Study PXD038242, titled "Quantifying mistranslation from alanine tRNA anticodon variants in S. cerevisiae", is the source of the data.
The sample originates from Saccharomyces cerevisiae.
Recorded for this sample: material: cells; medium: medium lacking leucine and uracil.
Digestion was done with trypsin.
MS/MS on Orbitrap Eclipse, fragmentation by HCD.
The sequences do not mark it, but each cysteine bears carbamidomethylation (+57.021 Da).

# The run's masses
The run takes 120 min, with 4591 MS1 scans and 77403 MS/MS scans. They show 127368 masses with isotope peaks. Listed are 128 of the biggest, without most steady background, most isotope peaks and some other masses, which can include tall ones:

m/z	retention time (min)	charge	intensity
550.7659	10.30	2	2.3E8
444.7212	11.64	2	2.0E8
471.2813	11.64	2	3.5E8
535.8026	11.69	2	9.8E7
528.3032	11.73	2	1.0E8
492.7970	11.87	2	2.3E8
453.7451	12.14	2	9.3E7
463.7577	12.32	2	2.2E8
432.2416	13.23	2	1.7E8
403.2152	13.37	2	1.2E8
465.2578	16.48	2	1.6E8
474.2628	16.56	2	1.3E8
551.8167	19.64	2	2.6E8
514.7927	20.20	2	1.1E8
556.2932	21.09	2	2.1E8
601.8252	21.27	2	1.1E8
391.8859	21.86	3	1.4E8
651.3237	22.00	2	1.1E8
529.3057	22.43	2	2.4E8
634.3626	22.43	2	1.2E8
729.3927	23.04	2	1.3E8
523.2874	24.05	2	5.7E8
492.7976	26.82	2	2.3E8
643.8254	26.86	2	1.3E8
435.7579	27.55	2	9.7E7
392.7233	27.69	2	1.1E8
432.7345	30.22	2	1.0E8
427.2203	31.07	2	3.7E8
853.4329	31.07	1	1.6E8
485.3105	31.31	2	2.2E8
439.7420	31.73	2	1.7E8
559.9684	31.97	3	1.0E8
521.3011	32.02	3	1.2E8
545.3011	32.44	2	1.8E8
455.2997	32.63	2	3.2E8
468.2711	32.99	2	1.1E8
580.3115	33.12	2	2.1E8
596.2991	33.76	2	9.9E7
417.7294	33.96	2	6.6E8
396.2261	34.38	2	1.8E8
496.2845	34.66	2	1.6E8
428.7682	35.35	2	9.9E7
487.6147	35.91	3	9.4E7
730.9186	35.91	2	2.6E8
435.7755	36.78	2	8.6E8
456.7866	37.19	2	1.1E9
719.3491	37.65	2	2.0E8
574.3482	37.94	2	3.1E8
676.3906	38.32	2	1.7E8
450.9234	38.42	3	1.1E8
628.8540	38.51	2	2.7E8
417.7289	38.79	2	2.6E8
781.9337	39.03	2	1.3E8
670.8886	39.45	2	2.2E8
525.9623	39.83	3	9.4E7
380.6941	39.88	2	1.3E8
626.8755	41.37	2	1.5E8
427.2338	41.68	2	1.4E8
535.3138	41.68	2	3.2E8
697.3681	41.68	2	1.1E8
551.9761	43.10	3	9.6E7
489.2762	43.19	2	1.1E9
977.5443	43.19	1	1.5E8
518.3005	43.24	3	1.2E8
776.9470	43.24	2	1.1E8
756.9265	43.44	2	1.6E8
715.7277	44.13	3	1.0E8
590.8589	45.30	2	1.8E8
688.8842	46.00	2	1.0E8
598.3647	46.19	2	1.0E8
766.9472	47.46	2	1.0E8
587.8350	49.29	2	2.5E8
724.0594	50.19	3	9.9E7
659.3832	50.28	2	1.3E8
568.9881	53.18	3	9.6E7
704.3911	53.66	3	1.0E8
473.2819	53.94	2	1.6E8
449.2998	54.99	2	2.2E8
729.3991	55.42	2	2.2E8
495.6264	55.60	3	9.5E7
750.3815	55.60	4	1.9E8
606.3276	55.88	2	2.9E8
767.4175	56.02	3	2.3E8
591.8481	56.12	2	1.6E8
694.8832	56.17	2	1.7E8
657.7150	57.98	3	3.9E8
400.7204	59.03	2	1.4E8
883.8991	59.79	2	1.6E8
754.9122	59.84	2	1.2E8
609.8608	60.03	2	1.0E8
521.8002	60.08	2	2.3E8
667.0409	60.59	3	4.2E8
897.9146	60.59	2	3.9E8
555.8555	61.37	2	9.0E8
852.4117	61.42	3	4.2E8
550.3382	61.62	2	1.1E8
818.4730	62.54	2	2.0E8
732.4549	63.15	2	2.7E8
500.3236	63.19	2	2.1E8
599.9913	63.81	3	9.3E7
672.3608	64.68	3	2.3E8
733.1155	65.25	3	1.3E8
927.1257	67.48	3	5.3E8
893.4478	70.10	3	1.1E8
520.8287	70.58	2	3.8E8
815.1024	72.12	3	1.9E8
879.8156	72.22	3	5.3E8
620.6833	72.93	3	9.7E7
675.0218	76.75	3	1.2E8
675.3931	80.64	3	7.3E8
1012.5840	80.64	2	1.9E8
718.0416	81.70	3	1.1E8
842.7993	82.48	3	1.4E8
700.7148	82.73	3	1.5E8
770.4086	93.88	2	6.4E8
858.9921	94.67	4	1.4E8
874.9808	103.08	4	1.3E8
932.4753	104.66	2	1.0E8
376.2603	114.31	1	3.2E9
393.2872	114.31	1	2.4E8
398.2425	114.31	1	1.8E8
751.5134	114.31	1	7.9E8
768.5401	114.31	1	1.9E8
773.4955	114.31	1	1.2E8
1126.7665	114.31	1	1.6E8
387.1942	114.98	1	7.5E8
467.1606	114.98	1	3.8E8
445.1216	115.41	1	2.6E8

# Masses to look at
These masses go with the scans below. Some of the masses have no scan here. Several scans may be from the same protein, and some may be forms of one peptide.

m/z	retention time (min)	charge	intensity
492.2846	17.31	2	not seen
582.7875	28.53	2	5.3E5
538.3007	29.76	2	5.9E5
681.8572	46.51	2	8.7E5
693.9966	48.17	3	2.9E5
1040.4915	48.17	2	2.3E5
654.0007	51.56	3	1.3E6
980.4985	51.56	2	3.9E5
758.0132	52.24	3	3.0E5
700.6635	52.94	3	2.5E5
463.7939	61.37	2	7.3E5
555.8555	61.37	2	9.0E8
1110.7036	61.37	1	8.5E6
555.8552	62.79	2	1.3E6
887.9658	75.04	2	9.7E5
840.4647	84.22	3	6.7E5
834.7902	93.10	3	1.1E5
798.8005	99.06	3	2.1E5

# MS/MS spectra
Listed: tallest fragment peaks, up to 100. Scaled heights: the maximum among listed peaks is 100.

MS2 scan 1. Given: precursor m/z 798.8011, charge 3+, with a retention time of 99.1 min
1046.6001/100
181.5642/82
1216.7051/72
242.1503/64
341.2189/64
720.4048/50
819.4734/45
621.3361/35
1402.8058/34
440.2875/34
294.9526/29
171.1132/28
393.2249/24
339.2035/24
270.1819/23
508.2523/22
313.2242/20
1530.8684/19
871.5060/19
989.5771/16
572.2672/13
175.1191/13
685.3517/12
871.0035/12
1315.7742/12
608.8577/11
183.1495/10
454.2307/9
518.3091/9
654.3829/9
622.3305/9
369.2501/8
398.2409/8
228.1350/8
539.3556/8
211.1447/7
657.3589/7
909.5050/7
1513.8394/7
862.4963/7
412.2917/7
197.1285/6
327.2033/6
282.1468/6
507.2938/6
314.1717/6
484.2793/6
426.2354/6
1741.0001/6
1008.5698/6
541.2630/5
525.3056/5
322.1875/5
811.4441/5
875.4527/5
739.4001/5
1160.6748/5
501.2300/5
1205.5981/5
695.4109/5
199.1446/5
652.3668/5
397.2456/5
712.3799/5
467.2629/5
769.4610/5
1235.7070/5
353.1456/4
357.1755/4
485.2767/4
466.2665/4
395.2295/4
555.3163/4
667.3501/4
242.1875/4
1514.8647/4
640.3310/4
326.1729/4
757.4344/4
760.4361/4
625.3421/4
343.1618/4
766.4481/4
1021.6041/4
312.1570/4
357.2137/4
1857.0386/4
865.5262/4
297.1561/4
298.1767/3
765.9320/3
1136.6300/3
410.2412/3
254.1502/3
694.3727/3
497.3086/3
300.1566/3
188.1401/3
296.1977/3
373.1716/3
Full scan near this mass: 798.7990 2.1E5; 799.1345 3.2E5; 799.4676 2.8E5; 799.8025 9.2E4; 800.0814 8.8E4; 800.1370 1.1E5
Top candidate: AVAVVVDPIQSVK[Acetyl]GK[Acetyl]VVIDAFR
How sure: 90%
Protein: Ubiquitin carboxyl-terminal hydrolase RPN11 (RPN11, P43588)
Fragment assignments: y9 = 1046.6001; y10 = 1216.7051; b3 = 242.1503; b4 = 341.2189; y6 = 720.4048; y7 = 819.4734; y5 = 621.3361; y12 = 1402.8058; b5 = 440.2875; b2 = 171.1132; y3 = 393.2249; internal PIQ = 339.2035; internal VK[Acetyl] = 270.1819; y4 = 508.2523; a4 = 313.2242; y13 = 1530.8684; y15^2 iso1 = 871.5060; y8 = 989.5771; y1 = 175.1191; y15^2 = 871.0035; y11 = 1315.7742; y10^2 = 608.8577; internal PI-CO = 183.1495; internal DPIQ = 454.2307; b7 = 654.3829; internal K[Acetyl]VV = 369.2501; internal K[Acetyl]GK[Acetyl] = 398.2409; internal K[Acetyl]G = 228.1350; b6 = 539.3556; internal PI = 211.1447; y13-NH3 = 1513.8394; y15-NH3^2 = 862.4963; a5 = 412.2917; internal VK[Acetyl]G = 327.2033; internal VVD = 314.1717; internal PIQS = 426.2354; y15 = 1741.0001; internal PIQSV = 525.3056; y2 = 322.1875; b12-H2O = 1160.6748; internal PIQSVK[Acetyl] = 695.4109; internal VV = 199.1446; internal VK[Acetyl]-CO = 242.1875; internal DPI = 326.1729; internal VDP = 312.1570; internal SVK[Acetyl] = 357.2137; y13^2 = 765.9320; y7^2 = 410.2412; internal VK[Acetyl]GK[Acetyl] = 497.3086; internal IDA = 300.1566

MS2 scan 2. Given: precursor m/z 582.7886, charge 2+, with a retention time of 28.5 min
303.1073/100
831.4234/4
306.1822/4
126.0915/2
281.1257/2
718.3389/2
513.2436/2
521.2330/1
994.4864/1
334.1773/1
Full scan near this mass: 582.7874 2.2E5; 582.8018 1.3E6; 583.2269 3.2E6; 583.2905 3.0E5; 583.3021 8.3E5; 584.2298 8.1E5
Top candidate: unknown

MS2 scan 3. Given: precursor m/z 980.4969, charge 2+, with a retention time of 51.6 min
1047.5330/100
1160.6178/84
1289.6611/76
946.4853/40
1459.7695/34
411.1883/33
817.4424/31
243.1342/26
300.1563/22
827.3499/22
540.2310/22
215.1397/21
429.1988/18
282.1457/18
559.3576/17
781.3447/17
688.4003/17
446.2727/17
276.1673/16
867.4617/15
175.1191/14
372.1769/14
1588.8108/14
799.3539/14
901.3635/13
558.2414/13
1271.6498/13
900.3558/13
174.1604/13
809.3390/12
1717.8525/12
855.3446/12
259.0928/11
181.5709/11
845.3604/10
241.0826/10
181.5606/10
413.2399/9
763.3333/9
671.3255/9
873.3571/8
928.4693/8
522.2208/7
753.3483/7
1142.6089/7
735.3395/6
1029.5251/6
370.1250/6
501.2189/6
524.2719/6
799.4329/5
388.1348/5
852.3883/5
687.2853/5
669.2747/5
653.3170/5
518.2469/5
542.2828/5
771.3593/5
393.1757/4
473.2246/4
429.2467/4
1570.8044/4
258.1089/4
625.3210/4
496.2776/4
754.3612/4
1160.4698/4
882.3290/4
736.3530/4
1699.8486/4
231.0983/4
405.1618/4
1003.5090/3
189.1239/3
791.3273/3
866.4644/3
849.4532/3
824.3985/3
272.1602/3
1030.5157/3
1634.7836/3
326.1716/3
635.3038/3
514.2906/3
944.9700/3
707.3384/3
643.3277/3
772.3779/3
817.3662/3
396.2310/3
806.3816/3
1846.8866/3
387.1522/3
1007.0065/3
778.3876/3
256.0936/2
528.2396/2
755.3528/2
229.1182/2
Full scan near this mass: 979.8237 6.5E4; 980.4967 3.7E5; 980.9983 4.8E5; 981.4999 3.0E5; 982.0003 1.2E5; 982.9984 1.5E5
Top candidate: IEEEK[Acetyl]ELTEEELK[Acetyl]TR
How sure: 90%
Protein: Ubiquitin carboxyl-terminal hydrolase RPN11 (RPN11, P43588)
Fragment assignments: y8 = 1047.5330; y9 = 1160.6178; y10 = 1289.6611; y7 = 946.4853; y11 = 1459.7695; internal EEK[Acetyl]-H2O = 411.1883; y6 = 817.4424; b2 = 243.1342; internal EK[Acetyl] = 300.1563; a2 = 215.1397; internal EEK[Acetyl] = 429.1988; internal EK[Acetyl]-H2O = 282.1457; y4 = 559.3576; y5 = 688.4003; y3 = 446.2727; y2 = 276.1673; y1 = 175.1191; b3 = 372.1769; y12 = 1588.8108; internal EEEK[Acetyl] = 558.2414; y10-H2O = 1271.6498; y13 = 1717.8525; internal EE = 259.0928; internal EE-H2O = 241.0826; internal K[Acetyl]EL = 413.2399; b5 = 671.3255; y7-H2O = 928.4693; y9-H2O = 1142.6089; y8-H2O = 1029.5251; internal EEE-H2O = 370.1250; b4 = 501.2189; y8^2 = 524.2719; y6-H2O = 799.4329; internal EEE = 388.1348; b5-H2O = 653.3170; internal EK[Acetyl]EL = 542.2828; a4 = 473.2246; y3-NH3 = 429.2467; y12-H2O = 1570.8044; y13-H2O = 1699.8486; internal TE = 231.0983; internal K[Acetyl]T = 272.1602; y8-NH3 = 1030.5157; internal K[Acetyl]ELT = 514.2906; a5 = 643.3277; y14 = 1846.8866

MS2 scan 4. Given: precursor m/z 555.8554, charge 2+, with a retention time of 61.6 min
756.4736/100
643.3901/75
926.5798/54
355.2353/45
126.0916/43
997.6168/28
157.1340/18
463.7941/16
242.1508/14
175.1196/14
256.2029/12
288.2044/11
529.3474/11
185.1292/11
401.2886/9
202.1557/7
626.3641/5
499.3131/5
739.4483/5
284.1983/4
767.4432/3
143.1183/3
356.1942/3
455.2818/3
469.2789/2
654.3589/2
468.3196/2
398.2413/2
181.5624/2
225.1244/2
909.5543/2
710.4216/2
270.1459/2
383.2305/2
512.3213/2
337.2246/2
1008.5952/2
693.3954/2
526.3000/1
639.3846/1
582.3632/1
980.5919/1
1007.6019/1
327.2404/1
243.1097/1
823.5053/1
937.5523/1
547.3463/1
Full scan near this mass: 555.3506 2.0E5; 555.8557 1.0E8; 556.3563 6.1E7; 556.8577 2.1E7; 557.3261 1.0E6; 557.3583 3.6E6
Top candidate: LAK[Acetyl]LNQLLR
How sure: 99%
Protein: Enolase 2 (ENO2, P00925) (or a close relative)
Fragment assignments: y6 = 756.4736; y5 = 643.3901; y7 = 926.5798; b3 = 355.2353; K(ac)-NH3 immonium = 126.0916; y8 = 997.6168; a2 = 157.1340; y7^2 = 463.7941; internal AK[Acetyl] = 242.1508; y1 = 175.1196; internal K[Acetyl]L-CO = 256.2029; y2 = 288.2044; y4 = 529.3474; b2 = 185.1292; y3 = 401.2886; y5-NH3 = 626.3641; y8^2 = 499.3131; y6-NH3 = 739.4483; internal K[Acetyl]L = 284.1983; K(ac) immonium = 143.1183; internal LNQ = 356.1942; y7-NH3^2 = 455.2818; internal AK[Acetyl]LN = 469.2789; b4 = 468.3196; internal K[Acetyl]LN = 398.2413; y7-NH3 = 909.5543; b6 = 710.4216; y4-NH3 = 512.3213; b3-H2O = 337.2246; b6-NH3 = 693.3954; internal K[Acetyl]LNQ = 526.3000; b5 = 582.3632; y8-NH3 = 980.5919; a3 = 327.2404; internal NQ = 243.1097; b7 = 823.5053; precursor-NH3^2 = 547.3463

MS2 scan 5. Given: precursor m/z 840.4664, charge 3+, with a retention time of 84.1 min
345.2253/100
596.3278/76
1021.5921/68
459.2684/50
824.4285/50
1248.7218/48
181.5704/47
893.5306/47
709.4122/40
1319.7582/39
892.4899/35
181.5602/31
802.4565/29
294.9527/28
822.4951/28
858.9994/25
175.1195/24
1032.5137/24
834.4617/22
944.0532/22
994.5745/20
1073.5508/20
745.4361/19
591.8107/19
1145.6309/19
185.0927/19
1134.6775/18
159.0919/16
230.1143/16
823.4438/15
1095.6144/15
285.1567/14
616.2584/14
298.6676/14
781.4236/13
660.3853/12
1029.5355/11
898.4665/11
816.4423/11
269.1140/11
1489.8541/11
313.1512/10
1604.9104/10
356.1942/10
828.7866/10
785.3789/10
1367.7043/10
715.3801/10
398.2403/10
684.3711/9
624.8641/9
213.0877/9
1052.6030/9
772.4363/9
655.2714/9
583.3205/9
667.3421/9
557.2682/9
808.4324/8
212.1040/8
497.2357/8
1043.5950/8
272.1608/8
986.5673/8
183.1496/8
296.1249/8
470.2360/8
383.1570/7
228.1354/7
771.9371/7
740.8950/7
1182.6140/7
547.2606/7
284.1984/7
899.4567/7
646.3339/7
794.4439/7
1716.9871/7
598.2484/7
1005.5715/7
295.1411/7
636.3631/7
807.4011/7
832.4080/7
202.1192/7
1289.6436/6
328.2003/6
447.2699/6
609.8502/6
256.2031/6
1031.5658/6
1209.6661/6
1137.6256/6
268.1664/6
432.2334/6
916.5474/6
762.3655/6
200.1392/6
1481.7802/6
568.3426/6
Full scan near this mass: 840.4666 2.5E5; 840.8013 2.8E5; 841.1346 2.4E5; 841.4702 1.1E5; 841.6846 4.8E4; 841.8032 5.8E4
Top candidate: QTTSNTGLLNK[Acetyl]ANIQALIHGLNR
How sure: 99%
Protein: Ubiquitin carboxyl-terminal hydrolase RPN11 (RPN11, P43588)
Fragment assignments: y5 = 596.3278; y9 = 1021.5921; y4 = 459.2684; y11 = 1248.7218; y8 = 893.5306; y6 = 709.4122; y12 = 1319.7582; y14^2 = 802.4565; y7 = 822.4951; y15^2 = 858.9994; y1 = 175.1195; precursor-H2O^3 = 834.4617; y17^2 = 944.0532; y18^2 = 994.5745; y13^2 = 745.4361; b11-H2O^2 = 591.8107; y21^2 = 1145.6309; y10 = 1134.6775; b2 = 230.1143; internal NK[Acetyl] = 285.1567; b6-NH3 = 616.2584; y5^2 = 298.6676; y12^2 = 660.3853; b9-H2O = 898.4665; y13 = 1489.8541; b3-H2O = 313.1512; internal NK[Acetyl]A = 356.1942; b8-H2O = 785.3789; b13-H2O = 1367.7043; internal LNK[Acetyl] = 398.2403; y11^2 = 624.8641; b2-NH3 = 213.0877; b2-H2O = 212.1040; internal TGL = 272.1608; internal NK[Acetyl]AN = 470.2360; internal LN = 228.1354; b14-H2O^2 = 740.8950; b11-H2O = 1182.6140; internal GLL = 284.1984; b9-NH3 = 899.4567; y15 = 1716.9871; a2 = 202.1192; y8^2 = 447.2699; internal LN-CO = 200.1392

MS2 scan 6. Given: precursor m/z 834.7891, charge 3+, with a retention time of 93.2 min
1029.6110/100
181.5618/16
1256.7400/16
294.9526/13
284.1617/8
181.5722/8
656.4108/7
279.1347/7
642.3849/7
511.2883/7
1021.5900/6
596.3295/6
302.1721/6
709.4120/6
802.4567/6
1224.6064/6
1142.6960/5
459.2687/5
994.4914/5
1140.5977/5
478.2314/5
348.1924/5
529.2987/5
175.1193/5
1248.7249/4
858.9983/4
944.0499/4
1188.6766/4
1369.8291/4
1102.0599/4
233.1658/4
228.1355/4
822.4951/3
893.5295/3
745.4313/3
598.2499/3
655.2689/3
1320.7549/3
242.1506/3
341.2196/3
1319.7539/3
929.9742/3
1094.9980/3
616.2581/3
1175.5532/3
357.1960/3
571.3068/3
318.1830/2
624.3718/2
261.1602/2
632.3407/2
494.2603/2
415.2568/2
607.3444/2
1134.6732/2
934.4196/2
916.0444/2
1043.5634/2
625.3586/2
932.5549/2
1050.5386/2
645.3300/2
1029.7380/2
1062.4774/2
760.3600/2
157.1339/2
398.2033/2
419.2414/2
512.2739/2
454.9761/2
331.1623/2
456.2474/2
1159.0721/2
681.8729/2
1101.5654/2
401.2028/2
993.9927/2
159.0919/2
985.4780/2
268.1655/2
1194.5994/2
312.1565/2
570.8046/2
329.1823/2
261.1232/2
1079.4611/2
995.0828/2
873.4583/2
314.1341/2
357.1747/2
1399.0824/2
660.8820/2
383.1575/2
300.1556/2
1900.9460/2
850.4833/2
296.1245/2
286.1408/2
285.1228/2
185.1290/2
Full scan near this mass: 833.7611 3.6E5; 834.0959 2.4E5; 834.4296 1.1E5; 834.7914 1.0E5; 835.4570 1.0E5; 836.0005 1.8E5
Relative to scan 5, the neutral mass is about 17.03 Da lighter. Shared peaks include that scan's y9, y10, y11, y12, y13^2, y14^2, y15^2 and y17^2.
Top candidate: [Gln->pyro-Glu]-QTTSNTGLLNK[Acetyl]ANIQALIHGLNR
How sure: 99%
Protein: Ubiquitin carboxyl-terminal hydrolase RPN11 (RPN11, P43588)
Fragment assignments: y9 = 1021.5900; y5 = 596.3295; y6 = 709.4120; y14^2 = 802.4567; y4 = 459.2687; y1 = 175.1193; y11 = 1248.7249; y15^2 = 858.9983; y17^2 = 944.0499; y7 = 822.4951; y8 = 893.5295; y13^2 = 745.4313; b6-H2O = 598.2499; b7-H2O = 655.2689; y12 iso1 = 1320.7549; y12 = 1319.7539; b6 = 616.2581; y10 = 1134.6732; b3 = 314.1341; b4-H2O = 383.1575; y15-NH3^2 = 850.4833; b3-H2O = 296.1245; a3 = 286.1408

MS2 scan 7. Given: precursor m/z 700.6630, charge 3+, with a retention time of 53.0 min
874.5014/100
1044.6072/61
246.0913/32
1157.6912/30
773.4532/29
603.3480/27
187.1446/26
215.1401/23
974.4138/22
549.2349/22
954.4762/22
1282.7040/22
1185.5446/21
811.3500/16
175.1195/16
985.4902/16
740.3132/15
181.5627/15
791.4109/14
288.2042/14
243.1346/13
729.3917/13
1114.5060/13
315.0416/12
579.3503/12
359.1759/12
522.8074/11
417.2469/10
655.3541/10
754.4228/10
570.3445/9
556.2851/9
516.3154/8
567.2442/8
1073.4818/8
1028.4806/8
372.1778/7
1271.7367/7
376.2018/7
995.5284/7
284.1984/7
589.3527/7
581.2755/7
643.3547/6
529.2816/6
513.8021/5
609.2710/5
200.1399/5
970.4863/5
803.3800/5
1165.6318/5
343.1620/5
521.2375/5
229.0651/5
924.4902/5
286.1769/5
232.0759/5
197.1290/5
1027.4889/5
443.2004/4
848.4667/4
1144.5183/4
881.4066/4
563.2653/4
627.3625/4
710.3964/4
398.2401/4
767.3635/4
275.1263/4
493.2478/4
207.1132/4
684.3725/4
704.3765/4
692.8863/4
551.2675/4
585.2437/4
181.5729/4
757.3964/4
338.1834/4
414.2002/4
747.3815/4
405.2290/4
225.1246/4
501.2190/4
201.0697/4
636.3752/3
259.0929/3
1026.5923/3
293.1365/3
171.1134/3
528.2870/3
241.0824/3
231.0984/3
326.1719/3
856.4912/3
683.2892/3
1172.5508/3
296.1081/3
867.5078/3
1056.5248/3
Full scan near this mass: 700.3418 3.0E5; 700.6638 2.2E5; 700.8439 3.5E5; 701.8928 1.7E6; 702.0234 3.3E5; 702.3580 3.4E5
Top candidate: IEEELGDK[Acetyl]AVYAGENFHH
How sure: 90%
Protein: Enolase 2 (ENO2, P00925)
Fragment assignments: a2 = 215.1401; y8 = 974.4138; y7 = 811.3500; y6 = 740.3132; b2 = 243.1346; y9 = 1073.4818; b3 = 372.1778; b9 = 1027.4889; y10 = 1144.5183; y2-H2O = 275.1263; b2-H2O = 225.1246; b4 = 501.2190; y2 = 293.1365; y5 = 683.2892

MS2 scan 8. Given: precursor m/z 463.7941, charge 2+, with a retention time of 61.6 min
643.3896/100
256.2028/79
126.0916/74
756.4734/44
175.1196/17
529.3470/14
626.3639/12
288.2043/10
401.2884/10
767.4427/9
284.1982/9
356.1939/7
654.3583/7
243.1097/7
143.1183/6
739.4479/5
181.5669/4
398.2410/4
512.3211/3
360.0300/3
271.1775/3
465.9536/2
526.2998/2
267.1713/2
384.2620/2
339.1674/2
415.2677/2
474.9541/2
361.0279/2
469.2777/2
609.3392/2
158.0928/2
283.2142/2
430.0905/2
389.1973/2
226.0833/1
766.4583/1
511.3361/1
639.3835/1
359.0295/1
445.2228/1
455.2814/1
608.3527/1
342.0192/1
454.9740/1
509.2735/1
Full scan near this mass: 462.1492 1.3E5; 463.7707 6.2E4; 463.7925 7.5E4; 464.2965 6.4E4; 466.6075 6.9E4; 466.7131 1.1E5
Compared with scan 4, the neutral mass is about 184.12 Da lighter. The two peak together, so the shorter may have broken off the longer in the ion source. The peaks in common include scan 4's y1, y2, y3, y4, y5 and y6. Moved by the same mass: that scan's b4 to 284.1982 (b2 here), b5 to 398.2410 (b3 here), b6 to 526.2998 (b4 here), b7 to 639.3835 (b5 here).
Top candidate: K[Acetyl]LNQLLR
How sure: 98%
Protein: Enolase 2 (ENO2, P00925) (or a close relative)
Fragment assignments: y5 = 643.3896; a2 = 256.2028; K(ac)-NH3 immonium = 126.0916; y6 = 756.4734; y1 = 175.1196; y4 = 529.3470; y5-NH3 = 626.3639; y2 = 288.2043; y3 = 401.2884; b2 = 284.1982; internal LNQ = 356.1939; internal NQ = 243.1097; a1 = 143.1183; y6-NH3 = 739.4479; b3 = 398.2410; y4-NH3 = 512.3211; y2-NH3 = 271.1775; b4 = 526.2998; b2-NH3 = 267.1713; y3-NH3 = 384.2620; internal LNQL = 469.2777; y1-NH3 = 158.0928; y4-H2O = 511.3361; b5 = 639.3835; precursor-NH3^2 = 455.2814; b4-NH3 = 509.2735

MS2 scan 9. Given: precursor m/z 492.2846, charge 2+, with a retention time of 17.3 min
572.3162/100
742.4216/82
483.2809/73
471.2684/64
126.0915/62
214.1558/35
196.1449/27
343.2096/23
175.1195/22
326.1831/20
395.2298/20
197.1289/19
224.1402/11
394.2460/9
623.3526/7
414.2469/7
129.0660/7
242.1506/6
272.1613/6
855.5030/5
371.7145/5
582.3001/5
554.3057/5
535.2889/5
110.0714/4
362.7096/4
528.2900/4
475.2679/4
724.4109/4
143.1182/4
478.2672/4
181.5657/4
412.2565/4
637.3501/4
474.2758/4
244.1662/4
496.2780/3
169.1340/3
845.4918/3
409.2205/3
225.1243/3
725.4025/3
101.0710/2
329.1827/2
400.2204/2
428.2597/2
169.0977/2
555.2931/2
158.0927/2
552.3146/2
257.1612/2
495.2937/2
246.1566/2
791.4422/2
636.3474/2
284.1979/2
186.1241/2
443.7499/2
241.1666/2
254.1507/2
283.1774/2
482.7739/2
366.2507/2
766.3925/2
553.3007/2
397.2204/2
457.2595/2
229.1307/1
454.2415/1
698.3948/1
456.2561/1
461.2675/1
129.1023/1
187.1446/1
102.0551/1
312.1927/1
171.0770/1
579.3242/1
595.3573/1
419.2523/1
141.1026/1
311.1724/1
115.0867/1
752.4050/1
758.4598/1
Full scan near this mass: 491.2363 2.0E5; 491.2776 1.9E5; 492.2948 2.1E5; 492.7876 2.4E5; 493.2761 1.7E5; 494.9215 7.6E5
Top candidate: QIK[Acetyl]TGAPAR
How sure: 90%
Protein: Enolase 2 (ENO2, P00925) (or a close relative)
Fragment assignments: y6 = 572.3162; y7 = 742.4216; precursor-H2O^2 = 483.2809; y5 = 471.2684; K(ac)-NH3 immonium = 126.0915; a2 = 214.1558; y3 = 343.2096; y1 = 175.1195; y3-NH3 = 326.1831; b3-NH3 = 395.2298; b2-H2O = 224.1402; b3-H2O = 394.2460; b6-H2O = 623.3526; y4 = 414.2469; internal GA = 129.0660; b2 = 242.1506; internal K[Acetyl]T = 272.1613; y8 = 855.5030; y7^2 = 371.7145; y6-H2O = 554.3057; y7-H2O^2 = 362.7096; y7-H2O = 724.4109; K(ac) immonium = 143.1182; b3 = 412.2565; internal K[Acetyl]T-CO = 244.1662; b4-NH3 = 496.2780; b2-NH3 = 225.1243; y7-NH3 = 725.4025; a1 = 101.0710; internal K[Acetyl]TG = 329.1827; internal K[Acetyl]TGA = 400.2204; y8^2 = 428.2597; internal AP = 169.0977; y6-NH3 = 555.2931; y1-NH3 = 158.0927; b5-H2O = 552.3146; b4-H2O = 495.2937; y2 = 246.1566; b8-H2O = 791.4422; internal IK[Acetyl] = 284.1979; internal K[Acetyl]T-H2O = 254.1507; b5-NH3 = 553.3007; y4-NH3 = 397.2204; y2-NH3 = 229.1307; y5-NH3 = 454.2415; y8-H2O^2 = 419.2523; internal AP-CO = 141.1026; internal K[Acetyl]TG-H2O = 311.1724

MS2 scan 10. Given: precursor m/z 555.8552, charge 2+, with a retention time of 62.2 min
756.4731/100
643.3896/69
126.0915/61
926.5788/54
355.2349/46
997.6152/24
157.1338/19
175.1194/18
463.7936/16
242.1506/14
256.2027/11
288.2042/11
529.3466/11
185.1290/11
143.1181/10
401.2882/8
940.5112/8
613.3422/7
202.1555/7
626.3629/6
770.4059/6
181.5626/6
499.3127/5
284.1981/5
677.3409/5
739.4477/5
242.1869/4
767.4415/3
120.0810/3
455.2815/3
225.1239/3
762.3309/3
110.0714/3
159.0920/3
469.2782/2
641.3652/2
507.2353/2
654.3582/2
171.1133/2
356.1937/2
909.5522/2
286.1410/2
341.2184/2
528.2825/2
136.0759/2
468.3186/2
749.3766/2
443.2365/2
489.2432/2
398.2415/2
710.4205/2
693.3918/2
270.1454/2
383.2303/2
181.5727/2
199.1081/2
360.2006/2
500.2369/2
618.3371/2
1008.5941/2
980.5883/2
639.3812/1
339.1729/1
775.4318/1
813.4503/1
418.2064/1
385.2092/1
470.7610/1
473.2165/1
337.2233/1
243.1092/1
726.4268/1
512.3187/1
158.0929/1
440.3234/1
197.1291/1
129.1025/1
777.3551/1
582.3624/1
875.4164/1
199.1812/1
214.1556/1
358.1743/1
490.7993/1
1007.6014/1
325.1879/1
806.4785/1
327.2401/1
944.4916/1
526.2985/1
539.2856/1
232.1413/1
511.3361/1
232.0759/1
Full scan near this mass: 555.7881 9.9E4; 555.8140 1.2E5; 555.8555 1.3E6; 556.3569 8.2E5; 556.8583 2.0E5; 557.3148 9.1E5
The same precursor as scan 4. The peaks in common include scan 4's y3, y4, y5, y6, y7, y7^2, y8 and y8^2.
Top candidate: LAK[Acetyl]LNQLLR
How sure: 99%
Protein: Enolase 2 (ENO2, P00925) (or a close relative)
Fragment assignments: y6 = 756.4731; y5 = 643.3896; K(ac)-NH3 immonium = 126.0915; y7 = 926.5788; b3 = 355.2349; y8 = 997.6152; a2 = 157.1338; y1 = 175.1194; y7^2 = 463.7936; internal AK[Acetyl] = 242.1506; internal K[Acetyl]L-CO = 256.2027; y2 = 288.2042; y4 = 529.3466; b2 = 185.1290; K(ac) immonium = 143.1181; y3 = 401.2882; y5-NH3 = 626.3629; y8^2 = 499.3127; internal K[Acetyl]L = 284.1981; y6-NH3 = 739.4477; y7-NH3^2 = 455.2815; internal AK[Acetyl]LN = 469.2782; internal LNQ = 356.1937; y7-NH3 = 909.5522; b4 = 468.3186; internal K[Acetyl]LN = 398.2415; b6 = 710.4205; b6-NH3 = 693.3918; y8-NH3 = 980.5883; b3-H2O = 337.2233; internal NQ = 243.1092; y4-NH3 = 512.3187; y1-NH3 = 158.0929; a4 = 440.3234; b5 = 582.3624; internal AK[Acetyl]-CO = 214.1556; y8-NH3^2 = 490.7993; b7-NH3 = 806.4785; a3 = 327.2401; internal K[Acetyl]LNQ = 526.2985; y4-H2O = 511.3361

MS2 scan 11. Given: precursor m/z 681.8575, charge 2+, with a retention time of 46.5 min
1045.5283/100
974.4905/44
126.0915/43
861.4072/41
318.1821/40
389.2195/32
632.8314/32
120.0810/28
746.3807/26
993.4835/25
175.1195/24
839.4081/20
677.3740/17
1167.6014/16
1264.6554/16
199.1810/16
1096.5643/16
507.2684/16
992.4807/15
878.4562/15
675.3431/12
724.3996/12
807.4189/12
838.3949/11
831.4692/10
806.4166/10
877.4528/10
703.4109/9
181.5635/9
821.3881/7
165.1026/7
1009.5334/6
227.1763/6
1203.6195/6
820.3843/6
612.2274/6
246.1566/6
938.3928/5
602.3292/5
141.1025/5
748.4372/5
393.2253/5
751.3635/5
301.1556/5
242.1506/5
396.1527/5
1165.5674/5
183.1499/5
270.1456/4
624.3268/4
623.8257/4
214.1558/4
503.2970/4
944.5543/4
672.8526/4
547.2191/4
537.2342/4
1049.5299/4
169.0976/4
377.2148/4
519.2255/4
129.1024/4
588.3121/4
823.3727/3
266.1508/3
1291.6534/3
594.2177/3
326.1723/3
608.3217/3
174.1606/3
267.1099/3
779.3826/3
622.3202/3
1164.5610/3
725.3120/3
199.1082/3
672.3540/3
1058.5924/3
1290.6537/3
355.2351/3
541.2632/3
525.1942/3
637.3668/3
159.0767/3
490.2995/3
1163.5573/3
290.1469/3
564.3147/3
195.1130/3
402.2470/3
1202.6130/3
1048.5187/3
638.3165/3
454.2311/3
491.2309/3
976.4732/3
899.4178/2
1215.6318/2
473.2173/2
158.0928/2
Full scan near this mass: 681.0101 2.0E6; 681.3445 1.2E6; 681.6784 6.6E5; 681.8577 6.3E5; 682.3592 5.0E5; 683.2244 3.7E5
Top candidate: FK[Acetyl]ALDASNAIDR
How sure: 99%
Protein: Replication factor C subunit 2 (RFC2, P40348)
Fragment assignments: y10 = 1045.5283; y9 = 974.4905; K(ac)-NH3 immonium = 126.0915; y8 = 861.4072; b2 = 318.1821; b3 = 389.2195; F immonium = 120.0810; y7 = 746.3807; y1 = 175.1195; y6 = 675.3431; b2-NH3 = 301.1556; precursor-H2O^2 = 672.8526; y5 = 588.3121; y11^2 = 608.3217; internal K[Acetyl]AL = 355.2351; y2 = 290.1469; y11 = 1215.6318; y1-NH3 = 158.0928

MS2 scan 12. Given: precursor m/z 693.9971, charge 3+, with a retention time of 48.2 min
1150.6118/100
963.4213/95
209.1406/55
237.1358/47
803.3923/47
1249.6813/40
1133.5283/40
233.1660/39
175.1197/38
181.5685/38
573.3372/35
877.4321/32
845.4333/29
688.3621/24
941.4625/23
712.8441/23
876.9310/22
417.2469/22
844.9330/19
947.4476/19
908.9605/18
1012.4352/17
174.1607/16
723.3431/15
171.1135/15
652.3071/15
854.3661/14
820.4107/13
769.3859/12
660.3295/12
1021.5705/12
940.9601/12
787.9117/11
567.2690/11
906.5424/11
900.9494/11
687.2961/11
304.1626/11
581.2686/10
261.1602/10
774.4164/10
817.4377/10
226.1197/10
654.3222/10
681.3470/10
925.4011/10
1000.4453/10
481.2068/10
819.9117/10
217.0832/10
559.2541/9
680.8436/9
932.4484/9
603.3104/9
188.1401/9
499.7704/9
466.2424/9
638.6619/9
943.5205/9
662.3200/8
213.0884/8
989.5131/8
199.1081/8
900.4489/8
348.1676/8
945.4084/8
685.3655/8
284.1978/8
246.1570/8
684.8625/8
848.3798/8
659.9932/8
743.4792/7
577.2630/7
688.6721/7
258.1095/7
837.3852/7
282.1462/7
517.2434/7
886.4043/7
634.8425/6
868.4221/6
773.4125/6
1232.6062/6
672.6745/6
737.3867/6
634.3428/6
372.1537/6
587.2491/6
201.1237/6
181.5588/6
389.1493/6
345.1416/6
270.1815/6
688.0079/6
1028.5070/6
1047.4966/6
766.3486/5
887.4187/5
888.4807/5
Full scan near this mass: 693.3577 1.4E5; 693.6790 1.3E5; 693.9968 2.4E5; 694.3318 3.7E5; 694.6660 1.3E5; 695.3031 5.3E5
Top candidate: FISEQENVK[Acetyl]CDDGVLER
How sure: 99%
Protein: Replication factor C subunit 2 (RFC2, P40348)
Fragment assignments: y8 = 963.4213; y7 = 803.3923; y9 = 1133.5283; a2 = 233.1660; y1 = 175.1197; y5 = 573.3372; y6 = 688.3621; y3 = 417.2469; b8 = 947.4476; y9^2 = 567.2690; y2 = 304.1626; b2 = 261.1602; y8-H2O = 945.4084; b7 = 848.3798; y10 = 1232.6062; internal QEN = 372.1537; internal SEQ = 345.1416; internal GVL = 270.1815

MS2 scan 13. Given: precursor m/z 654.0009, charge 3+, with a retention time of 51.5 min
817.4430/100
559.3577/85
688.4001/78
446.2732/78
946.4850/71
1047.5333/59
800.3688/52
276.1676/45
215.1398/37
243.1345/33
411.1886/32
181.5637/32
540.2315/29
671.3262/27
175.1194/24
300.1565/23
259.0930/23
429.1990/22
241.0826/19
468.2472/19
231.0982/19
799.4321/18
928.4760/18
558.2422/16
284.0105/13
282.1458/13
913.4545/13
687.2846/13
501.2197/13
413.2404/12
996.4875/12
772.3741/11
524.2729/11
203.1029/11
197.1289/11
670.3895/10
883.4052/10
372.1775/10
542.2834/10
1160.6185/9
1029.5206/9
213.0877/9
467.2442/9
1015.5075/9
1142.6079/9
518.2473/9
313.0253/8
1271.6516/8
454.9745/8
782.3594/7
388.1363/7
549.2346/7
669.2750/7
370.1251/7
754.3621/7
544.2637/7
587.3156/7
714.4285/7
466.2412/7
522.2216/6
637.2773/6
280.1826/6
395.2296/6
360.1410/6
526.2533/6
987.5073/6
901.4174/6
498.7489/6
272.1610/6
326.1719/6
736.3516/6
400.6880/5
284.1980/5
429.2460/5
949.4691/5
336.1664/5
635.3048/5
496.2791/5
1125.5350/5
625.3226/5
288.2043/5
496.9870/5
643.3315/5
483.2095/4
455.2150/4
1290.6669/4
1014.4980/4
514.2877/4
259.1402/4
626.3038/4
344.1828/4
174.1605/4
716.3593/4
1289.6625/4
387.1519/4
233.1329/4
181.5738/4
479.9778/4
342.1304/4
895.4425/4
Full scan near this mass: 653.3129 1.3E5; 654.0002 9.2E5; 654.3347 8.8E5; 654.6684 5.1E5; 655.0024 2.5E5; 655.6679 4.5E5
The same neutral mass as scan 3, at another charge and at about the same time. Recurring here: that scan's y4, y5, y6, y7, y8, y8^2, y9 and y10.
Top candidate: IEEEK[Acetyl]ELTEEELK[Acetyl]TR
How sure: 90%
Protein: Ubiquitin carboxyl-terminal hydrolase RPN11 (RPN11, P43588)
Fragment assignments: y6 = 817.4430; y4 = 559.3577; y5 = 688.4001; y3 = 446.2732; y7 = 946.4850; y8 = 1047.5333; b6 = 800.3688; y2 = 276.1676; a2 = 215.1398; b2 = 243.1345; internal EEK[Acetyl]-H2O = 411.1886; b5 = 671.3262; y1 = 175.1194; internal EK[Acetyl] = 300.1565; internal EE = 259.0930; internal EEK[Acetyl] = 429.1990; internal EE-H2O = 241.0826; internal TE = 231.0982; y6-H2O = 799.4321; y7-H2O = 928.4760; internal EEEK[Acetyl] = 558.2422; internal EK[Acetyl]-H2O = 282.1458; b7 = 913.4545; b4 = 501.2197; internal K[Acetyl]EL = 413.2404; b8-H2O = 996.4875; a6 = 772.3741; y8^2 = 524.2729; internal TE-CO = 203.1029; y5-H2O = 670.3895; b3 = 372.1775; internal EK[Acetyl]EL = 542.2834; y9 = 1160.6185; y8-H2O = 1029.5206; internal TE-H2O = 213.0877; y9-H2O = 1142.6079; y10-H2O = 1271.6516; b6-H2O = 782.3594; internal EEE = 388.1363; internal EEE-H2O = 370.1251; y4^2 = 280.1826; internal K[Acetyl]EL-H2O = 395.2296; internal TEE = 360.1410; b8-H2O^2 = 498.7489; internal K[Acetyl]T = 272.1610; b6^2 = 400.6880; internal LK[Acetyl] = 284.1980; y3-NH3 = 429.2460; b5^2 = 336.1664; b9-H2O = 1125.5350; a5 = 643.3315; b4-H2O = 483.2095; y10 iso1 = 1290.6669; b8 = 1014.4980; internal K[Acetyl]ELT = 514.2877; y2-NH3 = 259.1402; a3 = 344.1828; y10 = 1289.6625; internal TEE-H2O = 342.1304; b7-H2O = 895.4425

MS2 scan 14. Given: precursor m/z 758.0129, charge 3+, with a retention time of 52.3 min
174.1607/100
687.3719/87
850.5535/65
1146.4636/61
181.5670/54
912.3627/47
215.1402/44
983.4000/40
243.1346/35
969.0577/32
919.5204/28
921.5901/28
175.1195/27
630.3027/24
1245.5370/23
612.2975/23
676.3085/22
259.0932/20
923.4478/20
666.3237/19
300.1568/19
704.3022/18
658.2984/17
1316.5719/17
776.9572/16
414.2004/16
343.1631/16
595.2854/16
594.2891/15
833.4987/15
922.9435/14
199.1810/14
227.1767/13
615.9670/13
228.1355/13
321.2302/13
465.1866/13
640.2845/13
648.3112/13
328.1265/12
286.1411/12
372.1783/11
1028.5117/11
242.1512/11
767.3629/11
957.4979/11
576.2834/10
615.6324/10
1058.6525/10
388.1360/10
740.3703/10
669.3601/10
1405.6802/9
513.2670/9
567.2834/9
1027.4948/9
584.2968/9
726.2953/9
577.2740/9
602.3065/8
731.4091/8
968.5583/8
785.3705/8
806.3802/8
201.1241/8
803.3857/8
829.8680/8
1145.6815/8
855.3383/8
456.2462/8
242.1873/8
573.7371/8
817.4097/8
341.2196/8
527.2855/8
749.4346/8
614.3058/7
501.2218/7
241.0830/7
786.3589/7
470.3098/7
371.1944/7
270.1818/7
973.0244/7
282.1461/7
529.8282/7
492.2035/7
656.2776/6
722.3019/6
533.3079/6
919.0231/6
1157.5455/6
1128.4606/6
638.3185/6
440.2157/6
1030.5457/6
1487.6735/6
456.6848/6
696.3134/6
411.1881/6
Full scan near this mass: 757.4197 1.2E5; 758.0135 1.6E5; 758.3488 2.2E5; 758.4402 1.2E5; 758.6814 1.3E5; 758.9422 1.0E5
Compared with scan 7, this peptide measures about 172.05 Da heavier. Shared peaks include scan 7's b2, b3, b4 and b9. Shifted by that mass: that scan's y2 to 465.1866 (y4 here), y5 to 855.3383 (y7 here), y6 to 912.3627 (y8 here), y7 to 983.4000 (y9 here), y8 to 1146.4636 (y10 here).
Top candidate: IEEELGDK[Acetyl]AVYAGENFHHGD
How sure: 99%
Protein: Enolase 2 (ENO2, P00925)
Fragment assignments: y10 = 1146.4636; y8 = 912.3627; a2 = 215.1402; y9 = 983.4000; b2 = 243.1346; y11 = 1245.5370; internal ELG = 300.1568; y12 = 1316.5719; internal GDK[Acetyl]A = 414.2004; internal GDK[Acetyl] = 343.1631; y4 = 465.1866; y3 = 328.1265; internal LGD = 286.1411; b3 = 372.1783; internal EEE = 388.1360; b9 = 1027.4948; y6 = 726.2953; y15^2 = 829.8680; y7 = 855.3383; internal LGDK[Acetyl] = 456.2462; y10^2 = 573.7371; internal K[Acetyl]AV = 341.2196; b5 = 614.3058; b4 = 501.2218; b7 = 786.3589; internal ELG-H2O = 282.1461; y9^2 = 492.2035; y10-H2O = 1128.4606; y8^2 = 456.6848

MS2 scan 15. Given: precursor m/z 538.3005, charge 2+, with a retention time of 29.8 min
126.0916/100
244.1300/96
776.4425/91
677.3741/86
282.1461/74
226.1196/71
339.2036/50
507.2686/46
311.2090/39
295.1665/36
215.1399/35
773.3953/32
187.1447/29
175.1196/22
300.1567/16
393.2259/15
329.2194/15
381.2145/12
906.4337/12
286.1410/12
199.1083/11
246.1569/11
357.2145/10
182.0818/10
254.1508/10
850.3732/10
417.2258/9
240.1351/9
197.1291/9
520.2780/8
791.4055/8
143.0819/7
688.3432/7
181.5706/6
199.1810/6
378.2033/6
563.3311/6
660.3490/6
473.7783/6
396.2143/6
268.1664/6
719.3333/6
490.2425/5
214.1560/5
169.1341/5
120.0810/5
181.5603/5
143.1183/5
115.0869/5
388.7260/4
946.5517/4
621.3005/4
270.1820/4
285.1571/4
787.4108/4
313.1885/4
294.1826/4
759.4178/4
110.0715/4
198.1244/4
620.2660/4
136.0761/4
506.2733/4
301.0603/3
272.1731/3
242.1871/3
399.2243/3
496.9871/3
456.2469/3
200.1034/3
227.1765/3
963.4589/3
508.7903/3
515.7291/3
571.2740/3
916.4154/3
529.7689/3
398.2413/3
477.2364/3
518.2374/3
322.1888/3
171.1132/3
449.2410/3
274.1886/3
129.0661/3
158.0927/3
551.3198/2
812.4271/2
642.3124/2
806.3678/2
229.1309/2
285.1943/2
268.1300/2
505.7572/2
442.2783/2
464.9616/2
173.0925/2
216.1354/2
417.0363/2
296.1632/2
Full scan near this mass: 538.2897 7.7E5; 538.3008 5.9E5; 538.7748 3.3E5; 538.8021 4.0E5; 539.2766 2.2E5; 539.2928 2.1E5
Top candidate: EK[Acetyl]VK[Acetyl]NFAR
How sure: 90%
Protein: Replication factor C subunit 2 (RFC2, P40348)
Fragment assignments: K(ac)-NH3 immonium = 126.0916; y6 = 776.4425; y5 = 677.3741; b2-H2O = 282.1461; y4 = 507.2686; y1 = 175.1196; b2 = 300.1567; y3 = 393.2259; b3-H2O = 381.2145; y2 = 246.1569; y5-NH3 = 660.3490; y7^2 = 473.7783; y4-NH3 = 490.2425; F immonium = 120.0810; K(ac) immonium = 143.1183; y6^2 = 388.7260; y7 = 946.5517; y6-NH3 = 759.4178; b3 = 399.2243; y1-NH3 = 158.0927; b4-H2O = 551.3198; b6-H2O = 812.4271; y2-NH3 = 229.1309

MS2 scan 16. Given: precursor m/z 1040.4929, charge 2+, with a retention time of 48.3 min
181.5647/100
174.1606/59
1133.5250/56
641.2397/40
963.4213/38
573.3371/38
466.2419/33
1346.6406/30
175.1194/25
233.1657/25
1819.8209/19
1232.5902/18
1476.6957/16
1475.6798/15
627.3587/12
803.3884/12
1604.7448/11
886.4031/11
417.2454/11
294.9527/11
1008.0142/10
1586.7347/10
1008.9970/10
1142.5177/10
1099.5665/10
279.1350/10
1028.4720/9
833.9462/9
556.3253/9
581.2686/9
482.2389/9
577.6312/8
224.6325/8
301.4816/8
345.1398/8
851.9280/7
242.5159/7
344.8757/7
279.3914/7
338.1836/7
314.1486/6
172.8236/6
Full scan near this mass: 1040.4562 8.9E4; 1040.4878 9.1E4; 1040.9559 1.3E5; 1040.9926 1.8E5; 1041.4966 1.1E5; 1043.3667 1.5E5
Same neutral mass as scan 12, in a different charge state and at about the same time. The peaks in common include that scan's y1, y3, y5, y7, y8, y9 and y10.
Top candidate: FISEQENVK[Acetyl]CDDGVLER
How sure: 99%
Protein: Replication factor C subunit 2 (RFC2, P40348)
Fragment assignments: y9 = 1133.5250; y8 = 963.4213; y5 = 573.3371; y11 = 1346.6406; y1 = 175.1194; a2 = 233.1657; y15 = 1819.8209; y10 = 1232.5902; y12 iso1 = 1476.6957; y12 = 1475.6798; y7 = 803.3884; y3 = 417.2454; internal SEQ = 345.1398

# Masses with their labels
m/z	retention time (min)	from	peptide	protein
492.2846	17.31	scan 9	QIK[Acetyl]TGAPAR	ENO2 (or a close relative)
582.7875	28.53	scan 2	unknown	-
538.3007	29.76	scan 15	EK[Acetyl]VK[Acetyl]NFAR	RFC2
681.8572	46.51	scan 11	FK[Acetyl]ALDASNAIDR	RFC2
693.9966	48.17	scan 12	FISEQENVK[Acetyl]CDDGVLER	RFC2
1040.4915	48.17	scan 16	FISEQENVK[Acetyl]CDDGVLER	RFC2
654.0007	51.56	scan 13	IEEEK[Acetyl]ELTEEELK[Acetyl]TR	RPN11
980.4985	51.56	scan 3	IEEEK[Acetyl]ELTEEELK[Acetyl]TR	RPN11
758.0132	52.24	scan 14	IEEELGDK[Acetyl]AVYAGENFHHGD	ENO2
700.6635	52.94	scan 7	IEEELGDK[Acetyl]AVYAGENFHH	ENO2
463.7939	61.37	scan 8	K[Acetyl]LNQLLR	ENO2 (or a close relative)
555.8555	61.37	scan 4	LAK[Acetyl]LNQLLR	ENO2 (or a close relative)
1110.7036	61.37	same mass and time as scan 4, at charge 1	LAK[Acetyl]LNQLLR	ENO2 (or a close relative)
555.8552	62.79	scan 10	LAK[Acetyl]LNQLLR	ENO2 (or a close relative)
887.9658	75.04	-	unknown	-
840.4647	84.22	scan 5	QTTSNTGLLNK[Acetyl]ANIQALIHGLNR	RPN11
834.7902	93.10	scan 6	[Gln->pyro-Glu]-QTTSNTGLLNK[Acetyl]ANIQALIHGLNR	RPN11
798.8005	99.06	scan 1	AVAVVVDPIQSVK[Acetyl]GK[Acetyl]VVIDAFR	RPN11

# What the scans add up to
- Scans 1, 3, 5, 6 and 13: 3 peptides of Ubiquitin carboxyl-terminal hydrolase RPN11 (RPN11, P43588). These scans cover residues 136-157, 172-194 and 255-269 of its 306 residues.
- Scans 4, 7, 8, 9, 10 and 14: 5 peptides of Enolase 2 (ENO2, P00925). These scans cover residues 395-403 and 407-435 of its 437 residues. 3 of the peptides could also come from a close relative.
- Scans 11, 12, 15 and 16: 3 peptides of Replication factor C subunit 2 (RFC2, P40348). These scans cover residues 108-115, 189-200 and 203-219 of its 353 residues.